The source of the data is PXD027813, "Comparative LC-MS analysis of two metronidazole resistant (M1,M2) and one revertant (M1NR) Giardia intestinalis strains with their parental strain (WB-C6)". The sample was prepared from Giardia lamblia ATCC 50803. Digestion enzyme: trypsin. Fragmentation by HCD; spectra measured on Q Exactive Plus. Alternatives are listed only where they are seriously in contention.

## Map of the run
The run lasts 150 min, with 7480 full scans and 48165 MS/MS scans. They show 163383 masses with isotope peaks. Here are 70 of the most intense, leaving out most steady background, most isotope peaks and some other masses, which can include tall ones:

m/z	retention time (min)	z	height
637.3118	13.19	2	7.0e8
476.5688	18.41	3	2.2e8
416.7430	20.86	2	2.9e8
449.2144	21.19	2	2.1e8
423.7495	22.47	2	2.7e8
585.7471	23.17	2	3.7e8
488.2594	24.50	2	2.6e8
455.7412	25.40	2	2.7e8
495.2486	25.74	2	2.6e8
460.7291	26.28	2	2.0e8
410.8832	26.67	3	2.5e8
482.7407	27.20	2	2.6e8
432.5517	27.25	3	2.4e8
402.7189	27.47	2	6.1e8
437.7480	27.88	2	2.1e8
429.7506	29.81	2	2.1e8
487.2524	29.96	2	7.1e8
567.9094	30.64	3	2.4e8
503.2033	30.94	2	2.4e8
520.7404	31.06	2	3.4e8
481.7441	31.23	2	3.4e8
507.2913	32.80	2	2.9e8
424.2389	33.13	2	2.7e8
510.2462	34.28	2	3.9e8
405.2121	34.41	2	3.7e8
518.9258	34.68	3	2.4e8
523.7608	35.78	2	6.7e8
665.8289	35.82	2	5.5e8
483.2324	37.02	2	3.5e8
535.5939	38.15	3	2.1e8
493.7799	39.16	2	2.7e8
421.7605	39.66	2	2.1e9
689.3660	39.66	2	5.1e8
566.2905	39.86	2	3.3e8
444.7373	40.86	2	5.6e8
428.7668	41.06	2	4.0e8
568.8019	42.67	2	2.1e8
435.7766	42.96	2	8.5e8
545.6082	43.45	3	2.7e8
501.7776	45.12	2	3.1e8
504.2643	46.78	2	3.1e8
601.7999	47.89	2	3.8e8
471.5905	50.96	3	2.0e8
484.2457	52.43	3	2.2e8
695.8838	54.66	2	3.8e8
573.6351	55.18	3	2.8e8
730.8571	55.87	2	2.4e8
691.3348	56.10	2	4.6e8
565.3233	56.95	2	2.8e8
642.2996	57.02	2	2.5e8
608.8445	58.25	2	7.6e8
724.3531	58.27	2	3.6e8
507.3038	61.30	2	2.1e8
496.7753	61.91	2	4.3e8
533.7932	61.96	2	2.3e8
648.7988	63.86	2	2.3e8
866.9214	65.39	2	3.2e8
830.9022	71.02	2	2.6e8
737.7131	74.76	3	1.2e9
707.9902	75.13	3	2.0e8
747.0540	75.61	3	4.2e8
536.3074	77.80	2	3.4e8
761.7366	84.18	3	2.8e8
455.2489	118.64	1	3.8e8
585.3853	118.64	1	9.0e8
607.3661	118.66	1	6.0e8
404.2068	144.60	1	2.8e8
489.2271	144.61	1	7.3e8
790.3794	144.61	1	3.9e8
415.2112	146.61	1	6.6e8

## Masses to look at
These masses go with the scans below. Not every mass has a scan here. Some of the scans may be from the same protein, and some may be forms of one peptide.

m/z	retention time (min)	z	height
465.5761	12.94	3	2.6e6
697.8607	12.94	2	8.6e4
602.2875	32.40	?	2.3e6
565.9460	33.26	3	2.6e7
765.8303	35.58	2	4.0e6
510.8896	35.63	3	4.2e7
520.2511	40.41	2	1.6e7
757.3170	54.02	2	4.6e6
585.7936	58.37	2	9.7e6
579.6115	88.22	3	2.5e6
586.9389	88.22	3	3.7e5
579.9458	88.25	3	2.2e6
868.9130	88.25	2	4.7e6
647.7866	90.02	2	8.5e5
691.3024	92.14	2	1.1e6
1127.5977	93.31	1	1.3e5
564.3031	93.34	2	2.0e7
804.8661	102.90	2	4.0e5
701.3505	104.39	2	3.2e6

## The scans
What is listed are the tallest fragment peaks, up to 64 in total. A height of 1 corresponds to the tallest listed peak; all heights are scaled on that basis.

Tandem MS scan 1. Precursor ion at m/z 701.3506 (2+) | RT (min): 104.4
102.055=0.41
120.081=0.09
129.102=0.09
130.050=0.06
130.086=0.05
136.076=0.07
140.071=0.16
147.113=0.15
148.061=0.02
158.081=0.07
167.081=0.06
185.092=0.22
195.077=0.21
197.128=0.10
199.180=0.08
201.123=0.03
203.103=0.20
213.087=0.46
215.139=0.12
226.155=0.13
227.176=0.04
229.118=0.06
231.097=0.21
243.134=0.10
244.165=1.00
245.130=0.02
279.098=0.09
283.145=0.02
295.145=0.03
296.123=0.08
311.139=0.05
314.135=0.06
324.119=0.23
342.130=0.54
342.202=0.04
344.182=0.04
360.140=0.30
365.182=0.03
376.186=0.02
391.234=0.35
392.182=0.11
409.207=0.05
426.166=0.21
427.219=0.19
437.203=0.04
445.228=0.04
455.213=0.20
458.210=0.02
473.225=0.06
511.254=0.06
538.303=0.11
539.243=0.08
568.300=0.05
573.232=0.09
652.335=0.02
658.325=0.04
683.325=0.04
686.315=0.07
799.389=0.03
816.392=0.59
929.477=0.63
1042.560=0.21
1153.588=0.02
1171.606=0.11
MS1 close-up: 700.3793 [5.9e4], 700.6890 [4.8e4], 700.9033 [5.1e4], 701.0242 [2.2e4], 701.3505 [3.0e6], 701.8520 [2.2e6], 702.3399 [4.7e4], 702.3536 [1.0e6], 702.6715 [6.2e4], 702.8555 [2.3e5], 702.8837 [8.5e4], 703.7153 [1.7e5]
Shortlist:
  ETEIIDYFFPK, 99%
Marked peaks:
102.055=0.41 a1
120.081=0.09 immonium F
129.102=0.09 y1-H2O
130.050=0.06 none
130.086=0.05 y1-NH3
136.076=0.07 immonium Y
140.071=0.16 none
147.113=0.15 y1
148.061=0.02 none
158.081=0.07 none
167.081=0.06 none
185.092=0.22 none
195.077=0.21 none
197.128=0.10 none
199.180=0.08 int. II-CO
201.123=0.03 int. ID-CO
203.103=0.20 a2
213.087=0.46 b2-H2O
215.139=0.12 int. EI-CO
226.155=0.13 y2-H2O
227.176=0.04 int. II
229.118=0.06 int. ID
231.097=0.21 b2
243.134=0.10 int. EI
244.165=1.00 y2
245.130=0.02 int. FP
279.098=0.09 int. DY
283.145=0.02 int. YF-CO
295.145=0.03 int. FF
296.123=0.08 none
311.139=0.05 int. YF
314.135=0.06 none
324.119=0.23 none
342.130=0.54 b3-H2O
342.202=0.04 int. IID
344.182=0.04 int. TEI
360.140=0.30 b3
365.182=0.03 none
376.186=0.02 none
391.234=0.35 y3
392.182=0.11 int. IDY
409.207=0.05 none
426.166=0.21 int. DYF
427.219=0.19 none
437.203=0.04 none
445.228=0.04 a4
455.213=0.20 b4-H2O
458.210=0.02 int. YFF
473.225=0.06 b4
511.254=0.06 none
538.303=0.11 y4
539.243=0.08 none
568.300=0.05 b5-H2O
573.232=0.09 int. DYFF
652.335=0.02 none
658.325=0.04 none
683.325=0.04 b6-H2O
686.315=0.07 none
799.389=0.03 none
816.392=0.59 y6
929.477=0.63 y7
1042.560=0.21 y8
1153.588=0.02 y9-H2O
1171.606=0.11 y9

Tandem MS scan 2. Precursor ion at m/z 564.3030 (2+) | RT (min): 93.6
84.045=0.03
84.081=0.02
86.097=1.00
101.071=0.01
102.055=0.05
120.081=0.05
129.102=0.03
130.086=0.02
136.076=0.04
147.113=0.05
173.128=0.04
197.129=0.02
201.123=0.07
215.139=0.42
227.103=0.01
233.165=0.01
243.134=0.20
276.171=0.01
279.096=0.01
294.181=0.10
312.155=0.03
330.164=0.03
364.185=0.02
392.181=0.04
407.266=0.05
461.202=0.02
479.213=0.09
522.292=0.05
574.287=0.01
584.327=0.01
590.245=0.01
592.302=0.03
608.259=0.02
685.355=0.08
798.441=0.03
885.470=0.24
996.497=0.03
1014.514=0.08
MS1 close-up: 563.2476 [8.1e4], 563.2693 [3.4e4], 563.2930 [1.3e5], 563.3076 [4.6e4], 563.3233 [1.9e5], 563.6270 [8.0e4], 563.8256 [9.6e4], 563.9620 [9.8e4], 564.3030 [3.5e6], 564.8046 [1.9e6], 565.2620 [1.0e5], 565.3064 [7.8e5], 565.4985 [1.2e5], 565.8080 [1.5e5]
Shortlist:
  IESLYDIFK, 99%
Marked peaks:
84.045=0.03 immonium E-H2O
84.081=0.02 immonium K-NH3
86.097=1.00 immonium L/I
101.071=0.01 none
102.055=0.05 immonium E
120.081=0.05 immonium F
129.102=0.03 y1-H2O
130.086=0.02 y1-NH3
136.076=0.04 immonium Y
147.113=0.05 y1
173.128=0.04 int. SL-CO
197.129=0.02 none
201.123=0.07 int. SL
215.139=0.42 a2
227.103=0.01 none
233.165=0.01 none
243.134=0.20 b2
276.171=0.01 y2-H2O
279.096=0.01 int. YD
294.181=0.10 y2
312.155=0.03 b3-H2O
330.164=0.03 b3
364.185=0.02 int. SLY
392.181=0.04 int. LYD
407.266=0.05 y3
461.202=0.02 none
479.213=0.09 int. SLYD
522.292=0.05 y4
574.287=0.01 none
584.327=0.01 none
590.245=0.01 none
592.302=0.03 none
608.259=0.02 none
685.355=0.08 y5
798.441=0.03 y6
885.470=0.24 y7
996.497=0.03 y8-H2O
1014.514=0.08 y8

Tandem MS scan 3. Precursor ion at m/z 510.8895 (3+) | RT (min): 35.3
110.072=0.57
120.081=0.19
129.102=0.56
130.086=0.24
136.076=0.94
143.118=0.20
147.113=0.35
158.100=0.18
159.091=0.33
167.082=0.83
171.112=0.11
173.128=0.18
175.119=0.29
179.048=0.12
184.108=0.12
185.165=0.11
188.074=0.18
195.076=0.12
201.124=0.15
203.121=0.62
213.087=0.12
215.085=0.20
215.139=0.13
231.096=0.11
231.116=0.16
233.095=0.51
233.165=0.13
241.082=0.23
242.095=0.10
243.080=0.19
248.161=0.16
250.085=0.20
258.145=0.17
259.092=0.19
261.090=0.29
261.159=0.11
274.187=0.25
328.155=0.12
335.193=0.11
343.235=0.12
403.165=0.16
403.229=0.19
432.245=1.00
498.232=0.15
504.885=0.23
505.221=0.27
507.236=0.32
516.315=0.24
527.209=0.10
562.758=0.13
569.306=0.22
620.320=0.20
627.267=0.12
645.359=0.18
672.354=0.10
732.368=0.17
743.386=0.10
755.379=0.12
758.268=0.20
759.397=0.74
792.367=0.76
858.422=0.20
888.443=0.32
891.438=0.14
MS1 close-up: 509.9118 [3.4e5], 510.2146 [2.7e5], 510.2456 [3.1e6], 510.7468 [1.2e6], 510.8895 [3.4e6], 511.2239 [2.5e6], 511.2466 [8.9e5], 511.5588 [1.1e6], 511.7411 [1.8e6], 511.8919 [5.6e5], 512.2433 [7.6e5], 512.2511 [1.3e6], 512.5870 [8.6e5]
Shortlist:
  QMEEEEWHPSTK, 99%
Marked peaks:
110.072=0.57 immonium H
120.081=0.19 none
129.102=0.56 y1-H2O
130.086=0.24 y1-NH3
136.076=0.94 none
143.118=0.20 none
147.113=0.35 y1
158.100=0.18 none
159.091=0.33 y3-H2O^2+
167.082=0.83 none
171.112=0.11 none
173.128=0.18 none
175.119=0.29 none
179.048=0.12 none
184.108=0.12 none
185.165=0.11 none
188.074=0.18 none
195.076=0.12 none
201.124=0.15 none
203.121=0.62 none
213.087=0.12 none
215.085=0.20 none
215.139=0.13 none
231.096=0.11 none
231.116=0.16 none
233.095=0.51 none
233.165=0.13 none
241.082=0.23 none
242.095=0.10 b2-H2O
243.080=0.19 b2-NH3
248.161=0.16 y2
250.085=0.20 none
258.145=0.17 none
259.092=0.19 none
261.090=0.29 none
261.159=0.11 none
274.187=0.25 none
328.155=0.12 none
335.193=0.11 y3
343.235=0.12 none
403.165=0.16 none
403.229=0.19 none
432.245=1.00 y4
498.232=0.15 y8-H2O^2+
504.885=0.23 p-H2O^3+
505.221=0.27 p-NH3^3+
507.236=0.32 y8^2+
516.315=0.24 none
527.209=0.10 none
562.758=0.13 y9-H2O^2+
569.306=0.22 y5
620.320=0.20 none
627.267=0.12 y10-H2O^2+
645.359=0.18 none
672.354=0.10 none
732.368=0.17 none
743.386=0.10 none
755.379=0.12 y6
758.268=0.20 b6-H2O
759.397=0.74 none
792.367=0.76 none
858.422=0.20 none
888.443=0.32 none
891.438=0.14 none

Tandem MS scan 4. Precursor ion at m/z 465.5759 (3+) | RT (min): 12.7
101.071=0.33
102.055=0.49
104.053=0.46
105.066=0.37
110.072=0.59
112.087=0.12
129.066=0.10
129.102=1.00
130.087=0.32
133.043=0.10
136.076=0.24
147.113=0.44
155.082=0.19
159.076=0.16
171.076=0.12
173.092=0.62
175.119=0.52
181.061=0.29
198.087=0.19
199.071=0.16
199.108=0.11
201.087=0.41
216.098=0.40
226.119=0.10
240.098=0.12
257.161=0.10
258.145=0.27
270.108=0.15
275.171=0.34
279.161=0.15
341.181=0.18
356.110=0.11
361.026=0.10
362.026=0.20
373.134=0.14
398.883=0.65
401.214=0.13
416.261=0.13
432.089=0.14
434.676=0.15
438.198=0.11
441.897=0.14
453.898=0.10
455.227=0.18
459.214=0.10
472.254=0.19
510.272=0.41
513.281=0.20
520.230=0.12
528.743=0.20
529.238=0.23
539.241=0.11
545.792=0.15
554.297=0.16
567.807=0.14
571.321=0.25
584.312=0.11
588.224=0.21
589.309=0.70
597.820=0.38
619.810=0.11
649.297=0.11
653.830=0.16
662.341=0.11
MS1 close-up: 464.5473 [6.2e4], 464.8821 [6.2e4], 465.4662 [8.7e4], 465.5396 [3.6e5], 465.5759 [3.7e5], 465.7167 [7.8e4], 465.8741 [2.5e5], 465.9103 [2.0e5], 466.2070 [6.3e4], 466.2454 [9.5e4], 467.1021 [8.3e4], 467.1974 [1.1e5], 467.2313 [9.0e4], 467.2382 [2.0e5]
Shortlist:
  AESAPRPERPER, 99%
Marked peaks:
101.071=0.33 none
102.055=0.49 immonium E
104.053=0.46 none
105.066=0.37 none
110.072=0.59 none
112.087=0.12 immonium R-NH3
129.066=0.10 none
129.102=1.00 none
130.087=0.32 none
133.043=0.10 none
136.076=0.24 none
147.113=0.44 none
155.082=0.19 none
159.076=0.16 none
171.076=0.12 none
173.092=0.62 a2
175.119=0.52 y1
181.061=0.29 none
198.087=0.19 none
199.071=0.16 none
199.108=0.11 none
201.087=0.41 b2
216.098=0.40 none
226.119=0.10 none
240.098=0.12 none
257.161=0.10 none
258.145=0.27 none
270.108=0.15 b3-H2O
275.171=0.34 none
279.161=0.15 y4^2+
341.181=0.18 none
356.110=0.11 none
361.026=0.10 none
362.026=0.20 none
373.134=0.14 none
398.883=0.65 y10^3+
401.214=0.13 y3
416.261=0.13 none
432.089=0.14 none
434.676=0.15 none
438.198=0.11 b5-H2O
441.897=0.14 y11^3+
453.898=0.10 none
455.227=0.18 none
459.214=0.10 none
472.254=0.19 none
510.272=0.41 y8-NH3^2+
513.281=0.20 none
520.230=0.12 none
528.743=0.20 none
529.238=0.23 none
539.241=0.11 none
545.792=0.15 y9-NH3^2+
554.297=0.16 none
567.807=0.14 none
571.321=0.25 none
584.312=0.11 none
588.224=0.21 none
589.309=0.70 y10-NH3^2+
597.820=0.38 y10^2+
619.810=0.11 none
649.297=0.11 none
653.830=0.16 y11-NH3^2+
662.341=0.11 y11^2+

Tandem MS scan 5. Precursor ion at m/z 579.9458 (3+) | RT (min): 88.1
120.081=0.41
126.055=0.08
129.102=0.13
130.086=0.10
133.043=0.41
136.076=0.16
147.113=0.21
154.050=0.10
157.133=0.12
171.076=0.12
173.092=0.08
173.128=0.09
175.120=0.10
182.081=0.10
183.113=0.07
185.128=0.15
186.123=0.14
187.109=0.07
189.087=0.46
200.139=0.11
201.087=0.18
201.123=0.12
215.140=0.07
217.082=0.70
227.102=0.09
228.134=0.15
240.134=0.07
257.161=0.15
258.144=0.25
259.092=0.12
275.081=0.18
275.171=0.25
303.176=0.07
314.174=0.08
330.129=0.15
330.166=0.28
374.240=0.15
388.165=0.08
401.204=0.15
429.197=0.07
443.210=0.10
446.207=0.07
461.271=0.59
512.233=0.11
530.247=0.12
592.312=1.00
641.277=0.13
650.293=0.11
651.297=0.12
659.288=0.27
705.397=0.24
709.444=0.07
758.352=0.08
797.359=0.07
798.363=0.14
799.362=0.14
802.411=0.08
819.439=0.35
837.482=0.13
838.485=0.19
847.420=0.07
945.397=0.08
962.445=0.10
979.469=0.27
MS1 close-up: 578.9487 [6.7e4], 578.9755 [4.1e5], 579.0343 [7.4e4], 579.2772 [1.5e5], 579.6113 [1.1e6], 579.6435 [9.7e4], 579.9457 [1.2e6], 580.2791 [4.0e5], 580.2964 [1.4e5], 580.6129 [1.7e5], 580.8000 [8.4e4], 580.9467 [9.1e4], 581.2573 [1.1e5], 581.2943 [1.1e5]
Shortlist:
  SELAEEVC[+57.0215]NIMSVQK isolated at M+1, 99%
Marked peaks:
120.081=0.41 none
126.055=0.08 none
129.102=0.13 y1-H2O
130.086=0.10 y1-NH3
133.043=0.41 immonium C(cam)
136.076=0.16 none
147.113=0.21 y1
154.050=0.10 none
157.133=0.12 int. LA-CO
171.076=0.12 none
173.092=0.08 int. AE-CO
173.128=0.09 none
175.120=0.10 none
182.081=0.10 none
183.113=0.07 none
185.128=0.15 int. LA
186.123=0.14 none
187.109=0.07 int. SV
189.087=0.46 a2
200.139=0.11 int. NI-CO
201.087=0.18 int. AE
201.123=0.12 none
215.140=0.07 none
217.082=0.70 b2
227.102=0.09 none
228.134=0.15 int. NI
240.134=0.07 none
257.161=0.15 y2-H2O
258.144=0.25 y2-NH3
259.092=0.12 int. EE
275.081=0.18 int. C[+57.0215]N
275.171=0.25 y2
303.176=0.07 none
314.174=0.08 int. ELA
330.129=0.15 int. AEE
330.166=0.28 b3
374.240=0.15 y3
388.165=0.08 int. C[+57.0215]NI
401.204=0.15 b4
429.197=0.07 int. AEEV
443.210=0.10 int. ELAE
446.207=0.07 int. NIMS
461.271=0.59 y4
512.233=0.11 b5-H2O
530.247=0.12 b5
592.312=1.00 y5
641.277=0.13 b6-H2O
650.293=0.11 none
651.297=0.12 none
659.288=0.27 b6
705.397=0.24 y6
709.444=0.07 none
758.352=0.08 b7
797.359=0.07 none
798.363=0.14 none
799.362=0.14 none
802.411=0.08 y7-NH3
819.439=0.35 y7
837.482=0.13 none
838.485=0.19 none
847.420=0.07 none
945.397=0.08 none
962.445=0.10 y8-NH3
979.469=0.27 y8

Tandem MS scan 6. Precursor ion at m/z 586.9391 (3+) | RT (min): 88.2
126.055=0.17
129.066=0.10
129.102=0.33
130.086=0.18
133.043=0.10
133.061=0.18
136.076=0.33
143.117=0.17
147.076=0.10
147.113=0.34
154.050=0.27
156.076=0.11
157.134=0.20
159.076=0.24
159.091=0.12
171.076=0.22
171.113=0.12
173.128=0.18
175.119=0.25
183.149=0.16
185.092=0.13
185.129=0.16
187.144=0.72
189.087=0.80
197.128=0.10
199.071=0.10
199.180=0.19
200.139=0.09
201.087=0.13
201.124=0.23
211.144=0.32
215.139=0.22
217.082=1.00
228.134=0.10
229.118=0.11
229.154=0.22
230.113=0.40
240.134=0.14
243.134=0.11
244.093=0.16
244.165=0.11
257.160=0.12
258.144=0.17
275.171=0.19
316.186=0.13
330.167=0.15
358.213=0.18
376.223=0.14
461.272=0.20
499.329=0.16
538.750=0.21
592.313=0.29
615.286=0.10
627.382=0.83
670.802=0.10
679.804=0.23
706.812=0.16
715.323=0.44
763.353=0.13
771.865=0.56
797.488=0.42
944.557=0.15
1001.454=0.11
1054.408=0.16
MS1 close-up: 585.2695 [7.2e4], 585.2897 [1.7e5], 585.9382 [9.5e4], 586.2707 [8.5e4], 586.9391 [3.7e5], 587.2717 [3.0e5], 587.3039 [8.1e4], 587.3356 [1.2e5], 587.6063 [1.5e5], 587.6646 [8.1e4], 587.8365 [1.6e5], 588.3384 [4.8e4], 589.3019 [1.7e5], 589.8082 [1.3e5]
Shortlist:
  SELAEEVC[+57.0215]NIMSVQK + a sodium ion in place of a proton (+21.982 Da) (site open), 90%
Marked peaks:
126.055=0.17 none
129.066=0.10 none
129.102=0.33 y1-H2O
130.086=0.18 y1-NH3
133.043=0.10 immonium C(cam)
133.061=0.18 none
136.076=0.33 none
143.117=0.17 none
147.076=0.10 none
147.113=0.34 y1
154.050=0.27 none
156.076=0.11 none
157.134=0.20 none
159.076=0.24 none
159.091=0.12 none
171.076=0.22 none
171.113=0.12 none
173.128=0.18 none
175.119=0.25 none
183.149=0.16 none
185.092=0.13 none
185.129=0.16 none
187.144=0.72 none
189.087=0.80 a2
197.128=0.10 none
199.071=0.10 b2-H2O
199.180=0.19 none
200.139=0.09 none
201.087=0.13 none
201.124=0.23 none
211.144=0.32 none
215.139=0.22 none
217.082=1.00 b2
228.134=0.10 none
229.118=0.11 none
229.154=0.22 none
230.113=0.40 none
240.134=0.14 none
243.134=0.11 none
244.093=0.16 none
244.165=0.11 none
257.160=0.12 y2-H2O
258.144=0.17 y2-NH3
275.171=0.19 y2
316.186=0.13 none
330.167=0.15 b3
358.213=0.18 none
376.223=0.14 none
461.272=0.20 y4
499.329=0.16 none
538.750=0.21 none
592.313=0.29 y5
615.286=0.10 y10^2+
627.382=0.83 none
670.802=0.10 y11-H2O^2+
679.804=0.23 y11^2+
706.812=0.16 y12-NH3^2+
715.323=0.44 y12^2+
763.353=0.13 y13-NH3^2+
771.865=0.56 y13^2+
797.488=0.42 none
944.557=0.15 none
1001.454=0.11 none
1054.408=0.16 b9

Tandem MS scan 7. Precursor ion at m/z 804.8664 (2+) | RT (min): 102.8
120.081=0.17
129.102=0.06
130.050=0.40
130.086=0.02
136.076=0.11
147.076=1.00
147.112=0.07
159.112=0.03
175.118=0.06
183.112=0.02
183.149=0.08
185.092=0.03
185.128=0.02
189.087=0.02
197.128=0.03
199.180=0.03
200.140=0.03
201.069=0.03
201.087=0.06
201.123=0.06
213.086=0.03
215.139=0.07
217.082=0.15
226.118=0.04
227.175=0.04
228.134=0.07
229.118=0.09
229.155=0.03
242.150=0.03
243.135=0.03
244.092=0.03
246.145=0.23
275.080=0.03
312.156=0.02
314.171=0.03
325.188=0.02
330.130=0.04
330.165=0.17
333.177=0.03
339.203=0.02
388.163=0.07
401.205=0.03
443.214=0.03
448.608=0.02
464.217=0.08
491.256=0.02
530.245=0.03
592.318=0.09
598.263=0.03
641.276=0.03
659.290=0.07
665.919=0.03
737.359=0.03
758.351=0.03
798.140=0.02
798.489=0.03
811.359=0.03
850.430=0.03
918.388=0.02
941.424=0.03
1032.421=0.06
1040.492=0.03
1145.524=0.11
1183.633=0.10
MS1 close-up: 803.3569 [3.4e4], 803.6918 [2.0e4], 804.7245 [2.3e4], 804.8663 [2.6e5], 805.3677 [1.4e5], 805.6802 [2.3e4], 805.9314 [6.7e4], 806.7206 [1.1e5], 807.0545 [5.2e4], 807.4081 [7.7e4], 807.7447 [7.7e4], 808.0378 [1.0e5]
Shortlist:
  SELAEEVC[+57.0215]NIMSVQ, 99%
Marked peaks:
120.081=0.17 none
129.102=0.06 none
130.050=0.40 y1-NH3
130.086=0.02 none
136.076=0.11 none
147.076=1.00 y1
147.112=0.07 none
159.112=0.03 none
175.118=0.06 none
183.112=0.02 none
183.149=0.08 none
185.092=0.03 none
185.128=0.02 int. LA
189.087=0.02 a2
197.128=0.03 none
199.180=0.03 none
200.140=0.03 none
201.069=0.03 none
201.087=0.06 int. AE
201.123=0.06 none
213.086=0.03 none
215.139=0.07 int. EL-CO
217.082=0.15 b2
226.118=0.04 none
227.175=0.04 none
228.134=0.07 y2-H2O
229.118=0.09 y2-NH3
229.155=0.03 none
242.150=0.03 none
243.135=0.03 int. EL
244.092=0.03 none
246.145=0.23 y2
275.080=0.03 int. C[+57.0215]N
312.156=0.02 b3-H2O
314.171=0.03 int. ELA
325.188=0.02 none
330.130=0.04 int. AEE
330.165=0.17 b3
333.177=0.03 y3
339.203=0.02 none
388.163=0.07 int. C[+57.0215]NI
401.205=0.03 b4
443.214=0.03 int. ELAE
448.608=0.02 none
464.217=0.08 y4
491.256=0.02 none
530.245=0.03 b5
592.318=0.09 none
598.263=0.03 none
641.276=0.03 b6-H2O
659.290=0.07 b6
665.919=0.03 none
737.359=0.03 none
758.351=0.03 b7
798.140=0.02 none
798.489=0.03 none
811.359=0.03 none
850.430=0.03 none
918.388=0.02 b8
941.424=0.03 none
1032.421=0.06 b9
1040.492=0.03 none
1145.524=0.11 b10
1183.633=0.10 none

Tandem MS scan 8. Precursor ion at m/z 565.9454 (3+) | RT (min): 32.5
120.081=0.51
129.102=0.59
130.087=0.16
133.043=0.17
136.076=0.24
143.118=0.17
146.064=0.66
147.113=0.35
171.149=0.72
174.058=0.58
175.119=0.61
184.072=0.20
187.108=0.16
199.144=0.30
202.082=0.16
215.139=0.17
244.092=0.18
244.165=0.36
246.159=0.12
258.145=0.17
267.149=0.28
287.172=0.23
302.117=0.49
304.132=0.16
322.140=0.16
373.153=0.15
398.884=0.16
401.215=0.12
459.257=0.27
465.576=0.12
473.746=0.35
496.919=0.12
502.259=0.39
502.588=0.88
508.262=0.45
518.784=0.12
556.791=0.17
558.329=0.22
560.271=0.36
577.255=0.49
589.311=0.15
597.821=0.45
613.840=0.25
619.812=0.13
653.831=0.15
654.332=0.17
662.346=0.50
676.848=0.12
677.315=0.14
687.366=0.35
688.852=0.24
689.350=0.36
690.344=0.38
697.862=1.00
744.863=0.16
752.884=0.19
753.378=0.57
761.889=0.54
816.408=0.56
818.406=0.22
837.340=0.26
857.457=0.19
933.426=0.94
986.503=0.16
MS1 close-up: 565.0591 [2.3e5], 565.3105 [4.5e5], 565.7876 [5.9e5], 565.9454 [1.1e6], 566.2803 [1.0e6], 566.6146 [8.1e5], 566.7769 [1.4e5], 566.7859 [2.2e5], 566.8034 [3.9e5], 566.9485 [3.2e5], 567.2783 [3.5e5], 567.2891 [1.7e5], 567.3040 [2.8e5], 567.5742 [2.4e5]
Compared with scan 4, the neutral mass is about 301.11 Da heavier. Recurring here: scan 4's y1, y3, y10^2+ and y11^2+.
Shortlist:
  [+42.0106]-MQAESAPRPERPER, 99%
Marked peaks:
120.081=0.51 none
129.102=0.59 none
130.087=0.16 none
133.043=0.17 none
136.076=0.24 none
143.118=0.17 none
146.064=0.66 a1
147.113=0.35 none
171.149=0.72 none
174.058=0.58 b1
175.119=0.61 y1
184.072=0.20 none
187.108=0.16 none
199.144=0.30 none
202.082=0.16 none
215.139=0.17 none
244.092=0.18 none
244.165=0.36 none
246.159=0.12 none
258.145=0.17 none
267.149=0.28 none
287.172=0.23 none
302.117=0.49 b2
304.132=0.16 none
322.140=0.16 none
373.153=0.15 b3
398.884=0.16 none
401.215=0.12 y3
459.257=0.27 none
465.576=0.12 y12^3+
473.746=0.35 none
496.919=0.12 none
502.259=0.39 none
502.588=0.88 none
508.262=0.45 y13^3+
518.784=0.12 y8^2+
556.791=0.17 none
558.329=0.22 none
560.271=0.36 p-NH3^3+
577.255=0.49 none
589.311=0.15 y10-NH3^2+
597.821=0.45 y10^2+
613.840=0.25 none
619.812=0.13 none
653.831=0.15 y11-NH3^2+
654.332=0.17 y11-NH3^2+ M+1
662.346=0.50 y11^2+
676.848=0.12 none
677.315=0.14 none
687.366=0.35 none
688.852=0.24 y12-H2O^2+
689.350=0.36 y12-NH3^2+
690.344=0.38 none
697.862=1.00 y12^2+
744.863=0.16 none
752.884=0.19 y13-H2O^2+
753.378=0.57 y13-NH3^2+
761.889=0.54 y13^2+
816.408=0.56 none
818.406=0.22 none
837.340=0.26 none
857.457=0.19 none
933.426=0.94 none
986.503=0.16 none
Apparently also in the isolation window: VVDQLSDEAR/2 at m/z 566.29, with b2 199.14, y5 577.26, y6 690.34, y7 818.41, y8 933.43

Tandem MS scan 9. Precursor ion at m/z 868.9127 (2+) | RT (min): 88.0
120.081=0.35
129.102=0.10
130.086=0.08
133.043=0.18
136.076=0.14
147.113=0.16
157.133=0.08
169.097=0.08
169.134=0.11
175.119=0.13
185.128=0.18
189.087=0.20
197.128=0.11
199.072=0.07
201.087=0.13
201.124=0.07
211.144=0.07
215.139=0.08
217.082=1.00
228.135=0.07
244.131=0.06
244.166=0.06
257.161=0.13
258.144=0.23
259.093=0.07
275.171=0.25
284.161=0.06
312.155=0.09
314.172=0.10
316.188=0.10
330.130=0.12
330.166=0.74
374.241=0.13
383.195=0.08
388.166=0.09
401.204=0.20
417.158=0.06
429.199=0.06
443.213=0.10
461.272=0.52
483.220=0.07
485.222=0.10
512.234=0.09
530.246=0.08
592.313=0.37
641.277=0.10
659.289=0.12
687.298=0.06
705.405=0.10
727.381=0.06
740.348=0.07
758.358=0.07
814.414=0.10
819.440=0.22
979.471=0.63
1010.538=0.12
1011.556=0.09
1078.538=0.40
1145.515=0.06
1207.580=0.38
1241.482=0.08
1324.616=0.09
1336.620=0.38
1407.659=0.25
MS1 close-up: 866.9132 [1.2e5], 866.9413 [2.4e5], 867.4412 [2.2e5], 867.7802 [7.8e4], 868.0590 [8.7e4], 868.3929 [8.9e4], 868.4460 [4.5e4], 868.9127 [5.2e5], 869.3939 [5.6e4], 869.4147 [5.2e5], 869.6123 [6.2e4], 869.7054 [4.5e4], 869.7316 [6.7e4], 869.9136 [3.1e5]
Against scan 6, the neutral mass is about 21.98 Da lighter. Recurring here: scan 6's b2, b3, y1, y2, y4 and y5.
Shortlist:
  SELAEEVC[+57.0215]NIMSVQK, 99%
Marked peaks:
120.081=0.35 none
129.102=0.10 y1-H2O
130.086=0.08 y1-NH3
133.043=0.18 immonium C(cam)
136.076=0.14 none
147.113=0.16 y1
157.133=0.08 int. LA-CO
169.097=0.08 none
169.134=0.11 none
175.119=0.13 none
185.128=0.18 int. LA
189.087=0.20 a2
197.128=0.11 none
199.072=0.07 b2-H2O
201.087=0.13 int. AE
201.124=0.07 none
211.144=0.07 none
215.139=0.08 none
217.082=1.00 b2
228.135=0.07 int. NI
244.131=0.06 none
244.166=0.06 none
257.161=0.13 y2-H2O
258.144=0.23 y2-NH3
259.093=0.07 int. EE
275.171=0.25 y2
284.161=0.06 none
312.155=0.09 b3-H2O
314.172=0.10 int. ELA
316.188=0.10 none
330.130=0.12 int. AEE
330.166=0.74 b3
374.241=0.13 y3
383.195=0.08 b4-H2O
388.166=0.09 int. C[+57.0215]NI
401.204=0.20 b4
417.158=0.06 none
429.199=0.06 int. AEEV
443.213=0.10 int. ELAE
461.272=0.52 y4
483.220=0.07 none
485.222=0.10 none
512.234=0.09 b5-H2O
530.246=0.08 b5
592.313=0.37 y5
641.277=0.10 b6-H2O
659.289=0.12 b6
687.298=0.06 none
705.405=0.10 none
727.381=0.06 none
740.348=0.07 b7-H2O
758.358=0.07 b7
814.414=0.10 none
819.440=0.22 y7
979.471=0.63 y8
1010.538=0.12 none
1011.556=0.09 none
1078.538=0.40 y9
1145.515=0.06 b10
1207.580=0.38 y10
1241.482=0.08 none
1324.616=0.09 none
1336.620=0.38 y11
1407.659=0.25 y12

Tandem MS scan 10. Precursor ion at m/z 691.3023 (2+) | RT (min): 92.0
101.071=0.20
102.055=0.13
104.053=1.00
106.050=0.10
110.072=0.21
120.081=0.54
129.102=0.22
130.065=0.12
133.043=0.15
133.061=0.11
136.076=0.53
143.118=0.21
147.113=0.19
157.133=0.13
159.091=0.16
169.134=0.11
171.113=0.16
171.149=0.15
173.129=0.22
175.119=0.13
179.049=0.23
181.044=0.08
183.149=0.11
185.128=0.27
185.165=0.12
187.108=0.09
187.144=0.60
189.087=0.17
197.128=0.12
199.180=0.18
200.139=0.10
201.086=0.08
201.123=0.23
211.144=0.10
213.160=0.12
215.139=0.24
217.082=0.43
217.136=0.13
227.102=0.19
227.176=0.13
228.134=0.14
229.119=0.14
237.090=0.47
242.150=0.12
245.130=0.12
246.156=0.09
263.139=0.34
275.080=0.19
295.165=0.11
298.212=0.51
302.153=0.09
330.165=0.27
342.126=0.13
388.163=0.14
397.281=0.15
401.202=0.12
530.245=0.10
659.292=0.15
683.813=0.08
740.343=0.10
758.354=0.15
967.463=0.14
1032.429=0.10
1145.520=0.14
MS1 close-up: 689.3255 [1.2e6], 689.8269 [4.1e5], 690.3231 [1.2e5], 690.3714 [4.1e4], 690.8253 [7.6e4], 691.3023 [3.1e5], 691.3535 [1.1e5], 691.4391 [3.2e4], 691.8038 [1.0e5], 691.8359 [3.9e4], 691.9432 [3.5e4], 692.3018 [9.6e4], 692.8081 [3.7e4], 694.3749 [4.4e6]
Against scan 7, the neutral mass is about 227.13 Da lighter. The peaks in common include scan 7's b2, b3, b4, b5, b6, b7, b9 and b10. Moved by the same mass: that scan's y3 to 106.05 (y1 here), y4 to 237.09 (y2 here).
Shortlist:
  SELAEEVC[+57.0215]NIMS, 99%
Marked peaks:
101.071=0.20 none
102.055=0.13 immonium E
104.053=1.00 immonium M
106.050=0.10 y1
110.072=0.21 none
120.081=0.54 none
129.102=0.22 none
130.065=0.12 none
133.043=0.15 immonium C(cam)
133.061=0.11 none
136.076=0.53 none
143.118=0.21 none
147.113=0.19 none
157.133=0.13 none
159.091=0.16 none
169.134=0.11 none
171.113=0.16 none
171.149=0.15 none
173.129=0.22 none
175.119=0.13 none
179.049=0.23 none
181.044=0.08 none
183.149=0.11 none
185.128=0.27 none
185.165=0.12 none
187.108=0.09 none
187.144=0.60 none
189.087=0.17 a2
197.128=0.12 none
199.180=0.18 none
200.139=0.10 none
201.086=0.08 none
201.123=0.23 none
211.144=0.10 none
213.160=0.12 none
215.139=0.24 none
217.082=0.43 b2
217.136=0.13 none
227.102=0.19 none
227.176=0.13 none
228.134=0.14 none
229.119=0.14 none
237.090=0.47 y2
242.150=0.12 none
245.130=0.12 none
246.156=0.09 none
263.139=0.34 none
275.080=0.19 none
295.165=0.11 none
298.212=0.51 none
302.153=0.09 none
330.165=0.27 b3
342.126=0.13 none
388.163=0.14 int. C[+57.0215]NI
397.281=0.15 none
401.202=0.12 b4
530.245=0.10 b5
659.292=0.15 b6
683.813=0.08 none
740.343=0.10 b7-H2O
758.354=0.15 b7
967.463=0.14 none
1032.429=0.10 b9
1145.520=0.14 b10

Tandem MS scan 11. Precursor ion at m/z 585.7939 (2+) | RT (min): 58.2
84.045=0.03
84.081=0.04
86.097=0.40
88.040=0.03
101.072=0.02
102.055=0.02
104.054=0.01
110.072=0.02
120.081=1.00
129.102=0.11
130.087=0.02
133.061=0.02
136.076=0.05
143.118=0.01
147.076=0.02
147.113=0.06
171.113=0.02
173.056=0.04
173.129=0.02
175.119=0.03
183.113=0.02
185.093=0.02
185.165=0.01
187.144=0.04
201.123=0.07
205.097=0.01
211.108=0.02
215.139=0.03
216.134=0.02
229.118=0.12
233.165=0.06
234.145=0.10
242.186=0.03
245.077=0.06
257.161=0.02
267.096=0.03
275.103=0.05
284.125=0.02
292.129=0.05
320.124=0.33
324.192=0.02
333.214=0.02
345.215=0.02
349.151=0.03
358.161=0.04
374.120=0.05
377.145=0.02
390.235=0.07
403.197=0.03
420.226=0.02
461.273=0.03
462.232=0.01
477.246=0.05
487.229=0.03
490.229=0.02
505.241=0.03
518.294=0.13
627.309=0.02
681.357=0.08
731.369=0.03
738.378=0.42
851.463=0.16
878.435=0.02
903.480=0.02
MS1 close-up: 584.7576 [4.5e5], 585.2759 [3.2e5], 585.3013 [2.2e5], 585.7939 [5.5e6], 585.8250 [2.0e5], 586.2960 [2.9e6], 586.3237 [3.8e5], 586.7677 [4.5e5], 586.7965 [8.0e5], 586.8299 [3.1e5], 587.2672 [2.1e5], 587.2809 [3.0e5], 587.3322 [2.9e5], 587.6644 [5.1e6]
Shortlist:
  DGFIGYGAGVSK, 99%
Marked peaks:
84.045=0.03 none
84.081=0.04 immonium K-NH3
86.097=0.40 immonium L/I
88.040=0.03 a1
101.072=0.02 none
102.055=0.02 none
104.054=0.01 none
110.072=0.02 none
120.081=1.00 immonium F
129.102=0.11 y1-H2O
130.087=0.02 y1-NH3
133.061=0.02 none
136.076=0.05 immonium Y
143.118=0.01 int. IG-CO
147.076=0.02 none
147.113=0.06 y1
171.113=0.02 int. IG
173.056=0.04 b2
173.129=0.02 none
175.119=0.03 none
183.113=0.02 none
185.093=0.02 none
185.165=0.01 none
187.144=0.04 none
201.123=0.07 none
205.097=0.01 int. GF
211.108=0.02 none
215.139=0.03 none
216.134=0.02 y2-H2O
229.118=0.12 none
233.165=0.06 none
234.145=0.10 y2
242.186=0.03 none
245.077=0.06 none
257.161=0.02 none
267.096=0.03 none
275.103=0.05 none
284.125=0.02 none
292.129=0.05 a3
320.124=0.33 b3
324.192=0.02 none
333.214=0.02 y3
345.215=0.02 none
349.151=0.03 int. GYGA
358.161=0.04 none
374.120=0.05 none
377.145=0.02 none
390.235=0.07 y4
403.197=0.03 none
420.226=0.02 none
461.273=0.03 y5
462.232=0.01 a5
477.246=0.05 none
487.229=0.03 none
490.229=0.02 b5
505.241=0.03 none
518.294=0.13 y6
627.309=0.02 none
681.357=0.08 y7
731.369=0.03 none
738.378=0.42 y8
851.463=0.16 y9
878.435=0.02 none
903.480=0.02 none

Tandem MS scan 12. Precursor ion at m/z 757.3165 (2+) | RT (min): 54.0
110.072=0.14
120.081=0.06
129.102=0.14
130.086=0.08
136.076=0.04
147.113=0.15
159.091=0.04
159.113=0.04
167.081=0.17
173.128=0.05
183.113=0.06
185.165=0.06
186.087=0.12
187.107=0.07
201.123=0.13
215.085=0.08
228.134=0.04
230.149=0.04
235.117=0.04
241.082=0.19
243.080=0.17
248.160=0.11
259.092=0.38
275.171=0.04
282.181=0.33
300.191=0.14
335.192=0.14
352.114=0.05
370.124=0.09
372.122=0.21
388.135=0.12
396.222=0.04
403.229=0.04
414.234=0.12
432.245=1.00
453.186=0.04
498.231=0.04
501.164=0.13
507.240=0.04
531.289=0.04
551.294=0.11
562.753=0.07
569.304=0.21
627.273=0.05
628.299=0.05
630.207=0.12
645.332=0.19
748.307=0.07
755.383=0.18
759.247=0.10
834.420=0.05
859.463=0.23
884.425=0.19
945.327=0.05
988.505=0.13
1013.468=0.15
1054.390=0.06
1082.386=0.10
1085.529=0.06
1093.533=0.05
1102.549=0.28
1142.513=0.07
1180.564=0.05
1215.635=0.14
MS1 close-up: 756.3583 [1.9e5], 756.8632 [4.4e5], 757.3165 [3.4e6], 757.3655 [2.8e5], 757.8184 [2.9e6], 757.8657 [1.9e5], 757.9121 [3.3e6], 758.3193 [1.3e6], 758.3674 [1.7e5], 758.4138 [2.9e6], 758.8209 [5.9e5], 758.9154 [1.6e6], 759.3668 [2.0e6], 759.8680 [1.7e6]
Against scan 3, the neutral mass is about 17.03 Da lighter. Shared peaks include that scan's y1, y2, y3, y4, y5, y6 and y8^2+.
Shortlist:
  [-17.0265]-QMEEEEWHPSTK, 99%
Marked peaks:
110.072=0.14 immonium H
120.081=0.06 none
129.102=0.14 y1-H2O
130.086=0.08 y1-NH3
136.076=0.04 none
147.113=0.15 y1
159.091=0.04 immonium W
159.113=0.04 none
167.081=0.17 none
173.128=0.05 none
183.113=0.06 none
185.165=0.06 none
186.087=0.12 none
187.107=0.07 none
201.123=0.13 none
215.085=0.08 a2
228.134=0.04 none
230.149=0.04 y2-H2O
235.117=0.04 int. HP
241.082=0.19 int. EE-H2O
243.080=0.17 b2
248.160=0.11 y2
259.092=0.38 int. EE
275.171=0.04 none
282.181=0.33 none
300.191=0.14 none
335.192=0.14 y3
352.114=0.05 none
370.124=0.09 int. EEE-H2O
372.122=0.21 b3
388.135=0.12 int. EEE
396.222=0.04 none
403.229=0.04 none
414.234=0.12 y4-H2O
432.245=1.00 y4
453.186=0.04 int. EWH
498.231=0.04 y8-H2O^2+
501.164=0.13 b4
507.240=0.04 y8^2+
531.289=0.04 none
551.294=0.11 y5-H2O
562.753=0.07 y9-H2O^2+
569.304=0.21 y5
627.273=0.05 y10-H2O^2+
628.299=0.05 none
630.207=0.12 b5
645.332=0.19 none
748.307=0.07 p-H2O^2+
755.383=0.18 y6
759.247=0.10 b6
834.420=0.05 none
859.463=0.23 none
884.425=0.19 y7
945.327=0.05 b7
988.505=0.13 none
1013.468=0.15 y8
1054.390=0.06 a8
1082.386=0.10 b8
1085.529=0.06 none
1093.533=0.05 none
1102.549=0.28 none
1142.513=0.07 y9
1180.564=0.05 none
1215.635=0.14 none

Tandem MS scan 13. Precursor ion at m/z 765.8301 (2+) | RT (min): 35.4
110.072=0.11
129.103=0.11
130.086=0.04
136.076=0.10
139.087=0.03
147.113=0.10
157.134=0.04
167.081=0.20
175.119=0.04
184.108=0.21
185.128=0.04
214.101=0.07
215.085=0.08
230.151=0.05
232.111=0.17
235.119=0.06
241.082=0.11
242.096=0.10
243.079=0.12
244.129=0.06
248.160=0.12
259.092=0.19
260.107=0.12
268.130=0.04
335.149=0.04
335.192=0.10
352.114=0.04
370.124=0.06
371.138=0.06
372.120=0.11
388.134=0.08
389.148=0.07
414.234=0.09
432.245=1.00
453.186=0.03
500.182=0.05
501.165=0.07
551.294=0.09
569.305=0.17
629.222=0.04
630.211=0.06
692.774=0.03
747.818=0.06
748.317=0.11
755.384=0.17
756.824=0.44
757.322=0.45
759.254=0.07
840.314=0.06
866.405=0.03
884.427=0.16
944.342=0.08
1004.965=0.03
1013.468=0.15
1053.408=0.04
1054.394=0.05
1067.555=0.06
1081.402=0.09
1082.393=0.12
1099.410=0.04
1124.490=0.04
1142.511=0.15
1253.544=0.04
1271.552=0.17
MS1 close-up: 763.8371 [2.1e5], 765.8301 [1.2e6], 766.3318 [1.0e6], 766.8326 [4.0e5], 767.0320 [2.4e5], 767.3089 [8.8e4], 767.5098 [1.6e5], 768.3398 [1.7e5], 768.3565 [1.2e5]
The same neutral mass as scan 3, at another charge and at about the same time. Recurring here: scan 3's y1, y2, y3, y4, y5 and y6.
Shortlist:
  QMEEEEWHPSTK, 99%
Marked peaks:
110.072=0.11 immonium H
129.103=0.11 y1-H2O
130.086=0.04 y1-NH3
136.076=0.10 none
139.087=0.03 none
147.113=0.10 y1
157.134=0.04 none
167.081=0.20 none
175.119=0.04 none
184.108=0.21 none
185.128=0.04 none
214.101=0.07 none
215.085=0.08 none
230.151=0.05 y2-H2O
232.111=0.17 a2
235.119=0.06 int. HP
241.082=0.11 int. EE-H2O
242.096=0.10 b2-H2O
243.079=0.12 b2-NH3
244.129=0.06 none
248.160=0.12 y2
259.092=0.19 int. EE
260.107=0.12 b2
268.130=0.04 none
335.149=0.04 none
335.192=0.10 y3
352.114=0.04 none
370.124=0.06 int. EEE-H2O
371.138=0.06 b3-H2O
372.120=0.11 b3-NH3
388.134=0.08 int. EEE
389.148=0.07 b3
414.234=0.09 y4-H2O
432.245=1.00 y4
453.186=0.03 int. EWH
500.182=0.05 b4-H2O
501.165=0.07 b4-NH3
551.294=0.09 y5-H2O
569.305=0.17 y5
629.222=0.04 b5-H2O
630.211=0.06 b5-NH3
692.774=0.03 b11^2+
747.818=0.06 none
748.317=0.11 none
755.384=0.17 y6
756.824=0.44 p-H2O^2+
757.322=0.45 p-NH3^2+
759.254=0.07 b6-NH3
840.314=0.06 none
866.405=0.03 none
884.427=0.16 y7
944.342=0.08 b7-H2O
1004.965=0.03 none
1013.468=0.15 y8
1053.408=0.04 none
1054.394=0.05 none
1067.555=0.06 none
1081.402=0.09 b8-H2O
1082.393=0.12 b8-NH3
1099.410=0.04 b8
1124.490=0.04 y9-H2O
1142.511=0.15 y9
1253.544=0.04 y10-H2O
1271.552=0.17 y10

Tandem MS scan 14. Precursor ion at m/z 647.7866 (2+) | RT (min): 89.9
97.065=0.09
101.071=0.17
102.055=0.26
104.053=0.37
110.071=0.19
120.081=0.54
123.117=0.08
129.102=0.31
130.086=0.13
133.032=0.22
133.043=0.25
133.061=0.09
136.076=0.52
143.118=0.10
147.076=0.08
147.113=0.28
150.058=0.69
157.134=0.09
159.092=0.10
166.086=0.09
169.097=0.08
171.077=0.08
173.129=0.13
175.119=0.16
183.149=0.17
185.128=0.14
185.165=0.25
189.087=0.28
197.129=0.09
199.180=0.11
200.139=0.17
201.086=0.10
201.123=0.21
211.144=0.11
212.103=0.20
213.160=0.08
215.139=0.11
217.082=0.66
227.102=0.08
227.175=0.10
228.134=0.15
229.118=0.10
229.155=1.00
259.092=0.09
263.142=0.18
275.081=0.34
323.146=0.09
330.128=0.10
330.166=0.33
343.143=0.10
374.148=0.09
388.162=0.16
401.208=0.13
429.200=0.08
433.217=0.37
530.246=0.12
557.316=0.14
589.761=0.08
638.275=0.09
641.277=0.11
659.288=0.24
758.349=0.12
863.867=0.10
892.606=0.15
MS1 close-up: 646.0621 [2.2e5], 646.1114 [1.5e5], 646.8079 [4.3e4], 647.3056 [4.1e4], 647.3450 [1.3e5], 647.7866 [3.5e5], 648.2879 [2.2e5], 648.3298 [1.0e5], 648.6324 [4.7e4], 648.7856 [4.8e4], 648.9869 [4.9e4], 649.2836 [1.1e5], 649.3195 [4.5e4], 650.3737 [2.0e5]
Compared with scan 10, the neutral mass is about 87.03 Da lighter. The peaks in common include that scan's b2, b3, b5 and b6. Moved by the same mass: that scan's y2 to 150.06 (y1 here).
Shortlist:
  SELAEEVC[+57.0215]NIM, 99%
Marked peaks:
97.065=0.09 none
101.071=0.17 none
102.055=0.26 immonium E
104.053=0.37 immonium M
110.071=0.19 none
120.081=0.54 none
123.117=0.08 none
129.102=0.31 none
130.086=0.13 none
133.032=0.22 none
133.043=0.25 immonium C(cam)
133.061=0.09 none
136.076=0.52 none
143.118=0.10 none
147.076=0.08 none
147.113=0.28 none
150.058=0.69 y1
157.134=0.09 none
159.092=0.10 none
166.086=0.09 none
169.097=0.08 none
171.077=0.08 none
173.129=0.13 none
175.119=0.16 none
183.149=0.17 none
185.128=0.14 none
185.165=0.25 none
189.087=0.28 a2
197.129=0.09 none
199.180=0.11 none
200.139=0.17 none
201.086=0.10 none
201.123=0.21 none
211.144=0.11 none
212.103=0.20 none
213.160=0.08 none
215.139=0.11 none
217.082=0.66 b2
227.102=0.08 none
227.175=0.10 none
228.134=0.15 none
229.118=0.10 none
229.155=1.00 none
259.092=0.09 none
263.142=0.18 y2
275.081=0.34 none
323.146=0.09 none
330.128=0.10 int. AEE
330.166=0.33 b3
343.143=0.10 none
374.148=0.09 int. VC[+57.0215]N
388.162=0.16 int. C[+57.0215]NI
401.208=0.13 none
429.200=0.08 int. AEEV
433.217=0.37 none
530.246=0.12 b5
557.316=0.14 none
589.761=0.08 none
638.275=0.09 none
641.277=0.11 b6-H2O
659.288=0.24 b6
758.349=0.12 none
863.867=0.10 none
892.606=0.15 none

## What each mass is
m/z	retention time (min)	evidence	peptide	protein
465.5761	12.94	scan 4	AESAPRPERPER	Small ribosomal subunit protein uS5 (A8BMZ1)
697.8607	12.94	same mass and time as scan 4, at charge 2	AESAPRPERPER	Small ribosomal subunit protein uS5 (A8BMZ1)
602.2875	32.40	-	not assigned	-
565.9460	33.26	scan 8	[+42.0106]-MQAESAPRPERPER	Small ribosomal subunit protein uS5 (A8BMZ1)
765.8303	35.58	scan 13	QMEEEEWHPSTK	Small ribosomal subunit protein uS5 (A8BMZ1)
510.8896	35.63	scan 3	QMEEEEWHPSTK	Small ribosomal subunit protein uS5 (A8BMZ1)
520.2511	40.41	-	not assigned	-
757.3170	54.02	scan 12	[-17.0265]-QMEEEEWHPSTK	Small ribosomal subunit protein uS5 (A8BMZ1)
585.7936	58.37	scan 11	DGFIGYGAGVSK	Small ribosomal subunit protein uS5 (A8BMZ1)
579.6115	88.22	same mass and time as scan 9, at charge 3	SELAEEVC[+57.0215]NIMSVQK	Small ribosomal subunit protein uS5 (A8BMZ1)
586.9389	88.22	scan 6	SELAEEVC[+57.0215]NIMSVQK with a sodium ion in place of a proton (+21.982 Da); the site is not settled	Small ribosomal subunit protein uS5 (A8BMZ1)
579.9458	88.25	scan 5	SELAEEVC[+57.0215]NIMSVQK isolated at M+1	Small ribosomal subunit protein uS5 (A8BMZ1)
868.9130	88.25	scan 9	SELAEEVC[+57.0215]NIMSVQK	Small ribosomal subunit protein uS5 (A8BMZ1)
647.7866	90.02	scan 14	SELAEEVC[+57.0215]NIM	Small ribosomal subunit protein uS5 (A8BMZ1)
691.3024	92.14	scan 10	SELAEEVC[+57.0215]NIMS	Small ribosomal subunit protein uS5 (A8BMZ1)
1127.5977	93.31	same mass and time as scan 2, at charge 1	IESLYDIFK	Small ribosomal subunit protein uS5 (A8BMZ1)
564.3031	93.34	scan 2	IESLYDIFK	Small ribosomal subunit protein uS5 (A8BMZ1)
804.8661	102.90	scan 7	SELAEEVC[+57.0215]NIMSVQ	Small ribosomal subunit protein uS5 (A8BMZ1)
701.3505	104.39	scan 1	ETEIIDYFFPK	Small ribosomal subunit protein uS5 (A8BMZ1)

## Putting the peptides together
- Scans 1, 2, 3, 4, 5, 6, 7, 8, 9, 10, 11, 12, 13 and 14: 10 peptides of Small ribosomal subunit protein uS5 (GL50803_008118, A8BMZ1). These scans cover residues 1-14, 21-32, 42-50, 57-82 and 102-113 of its 242 residues.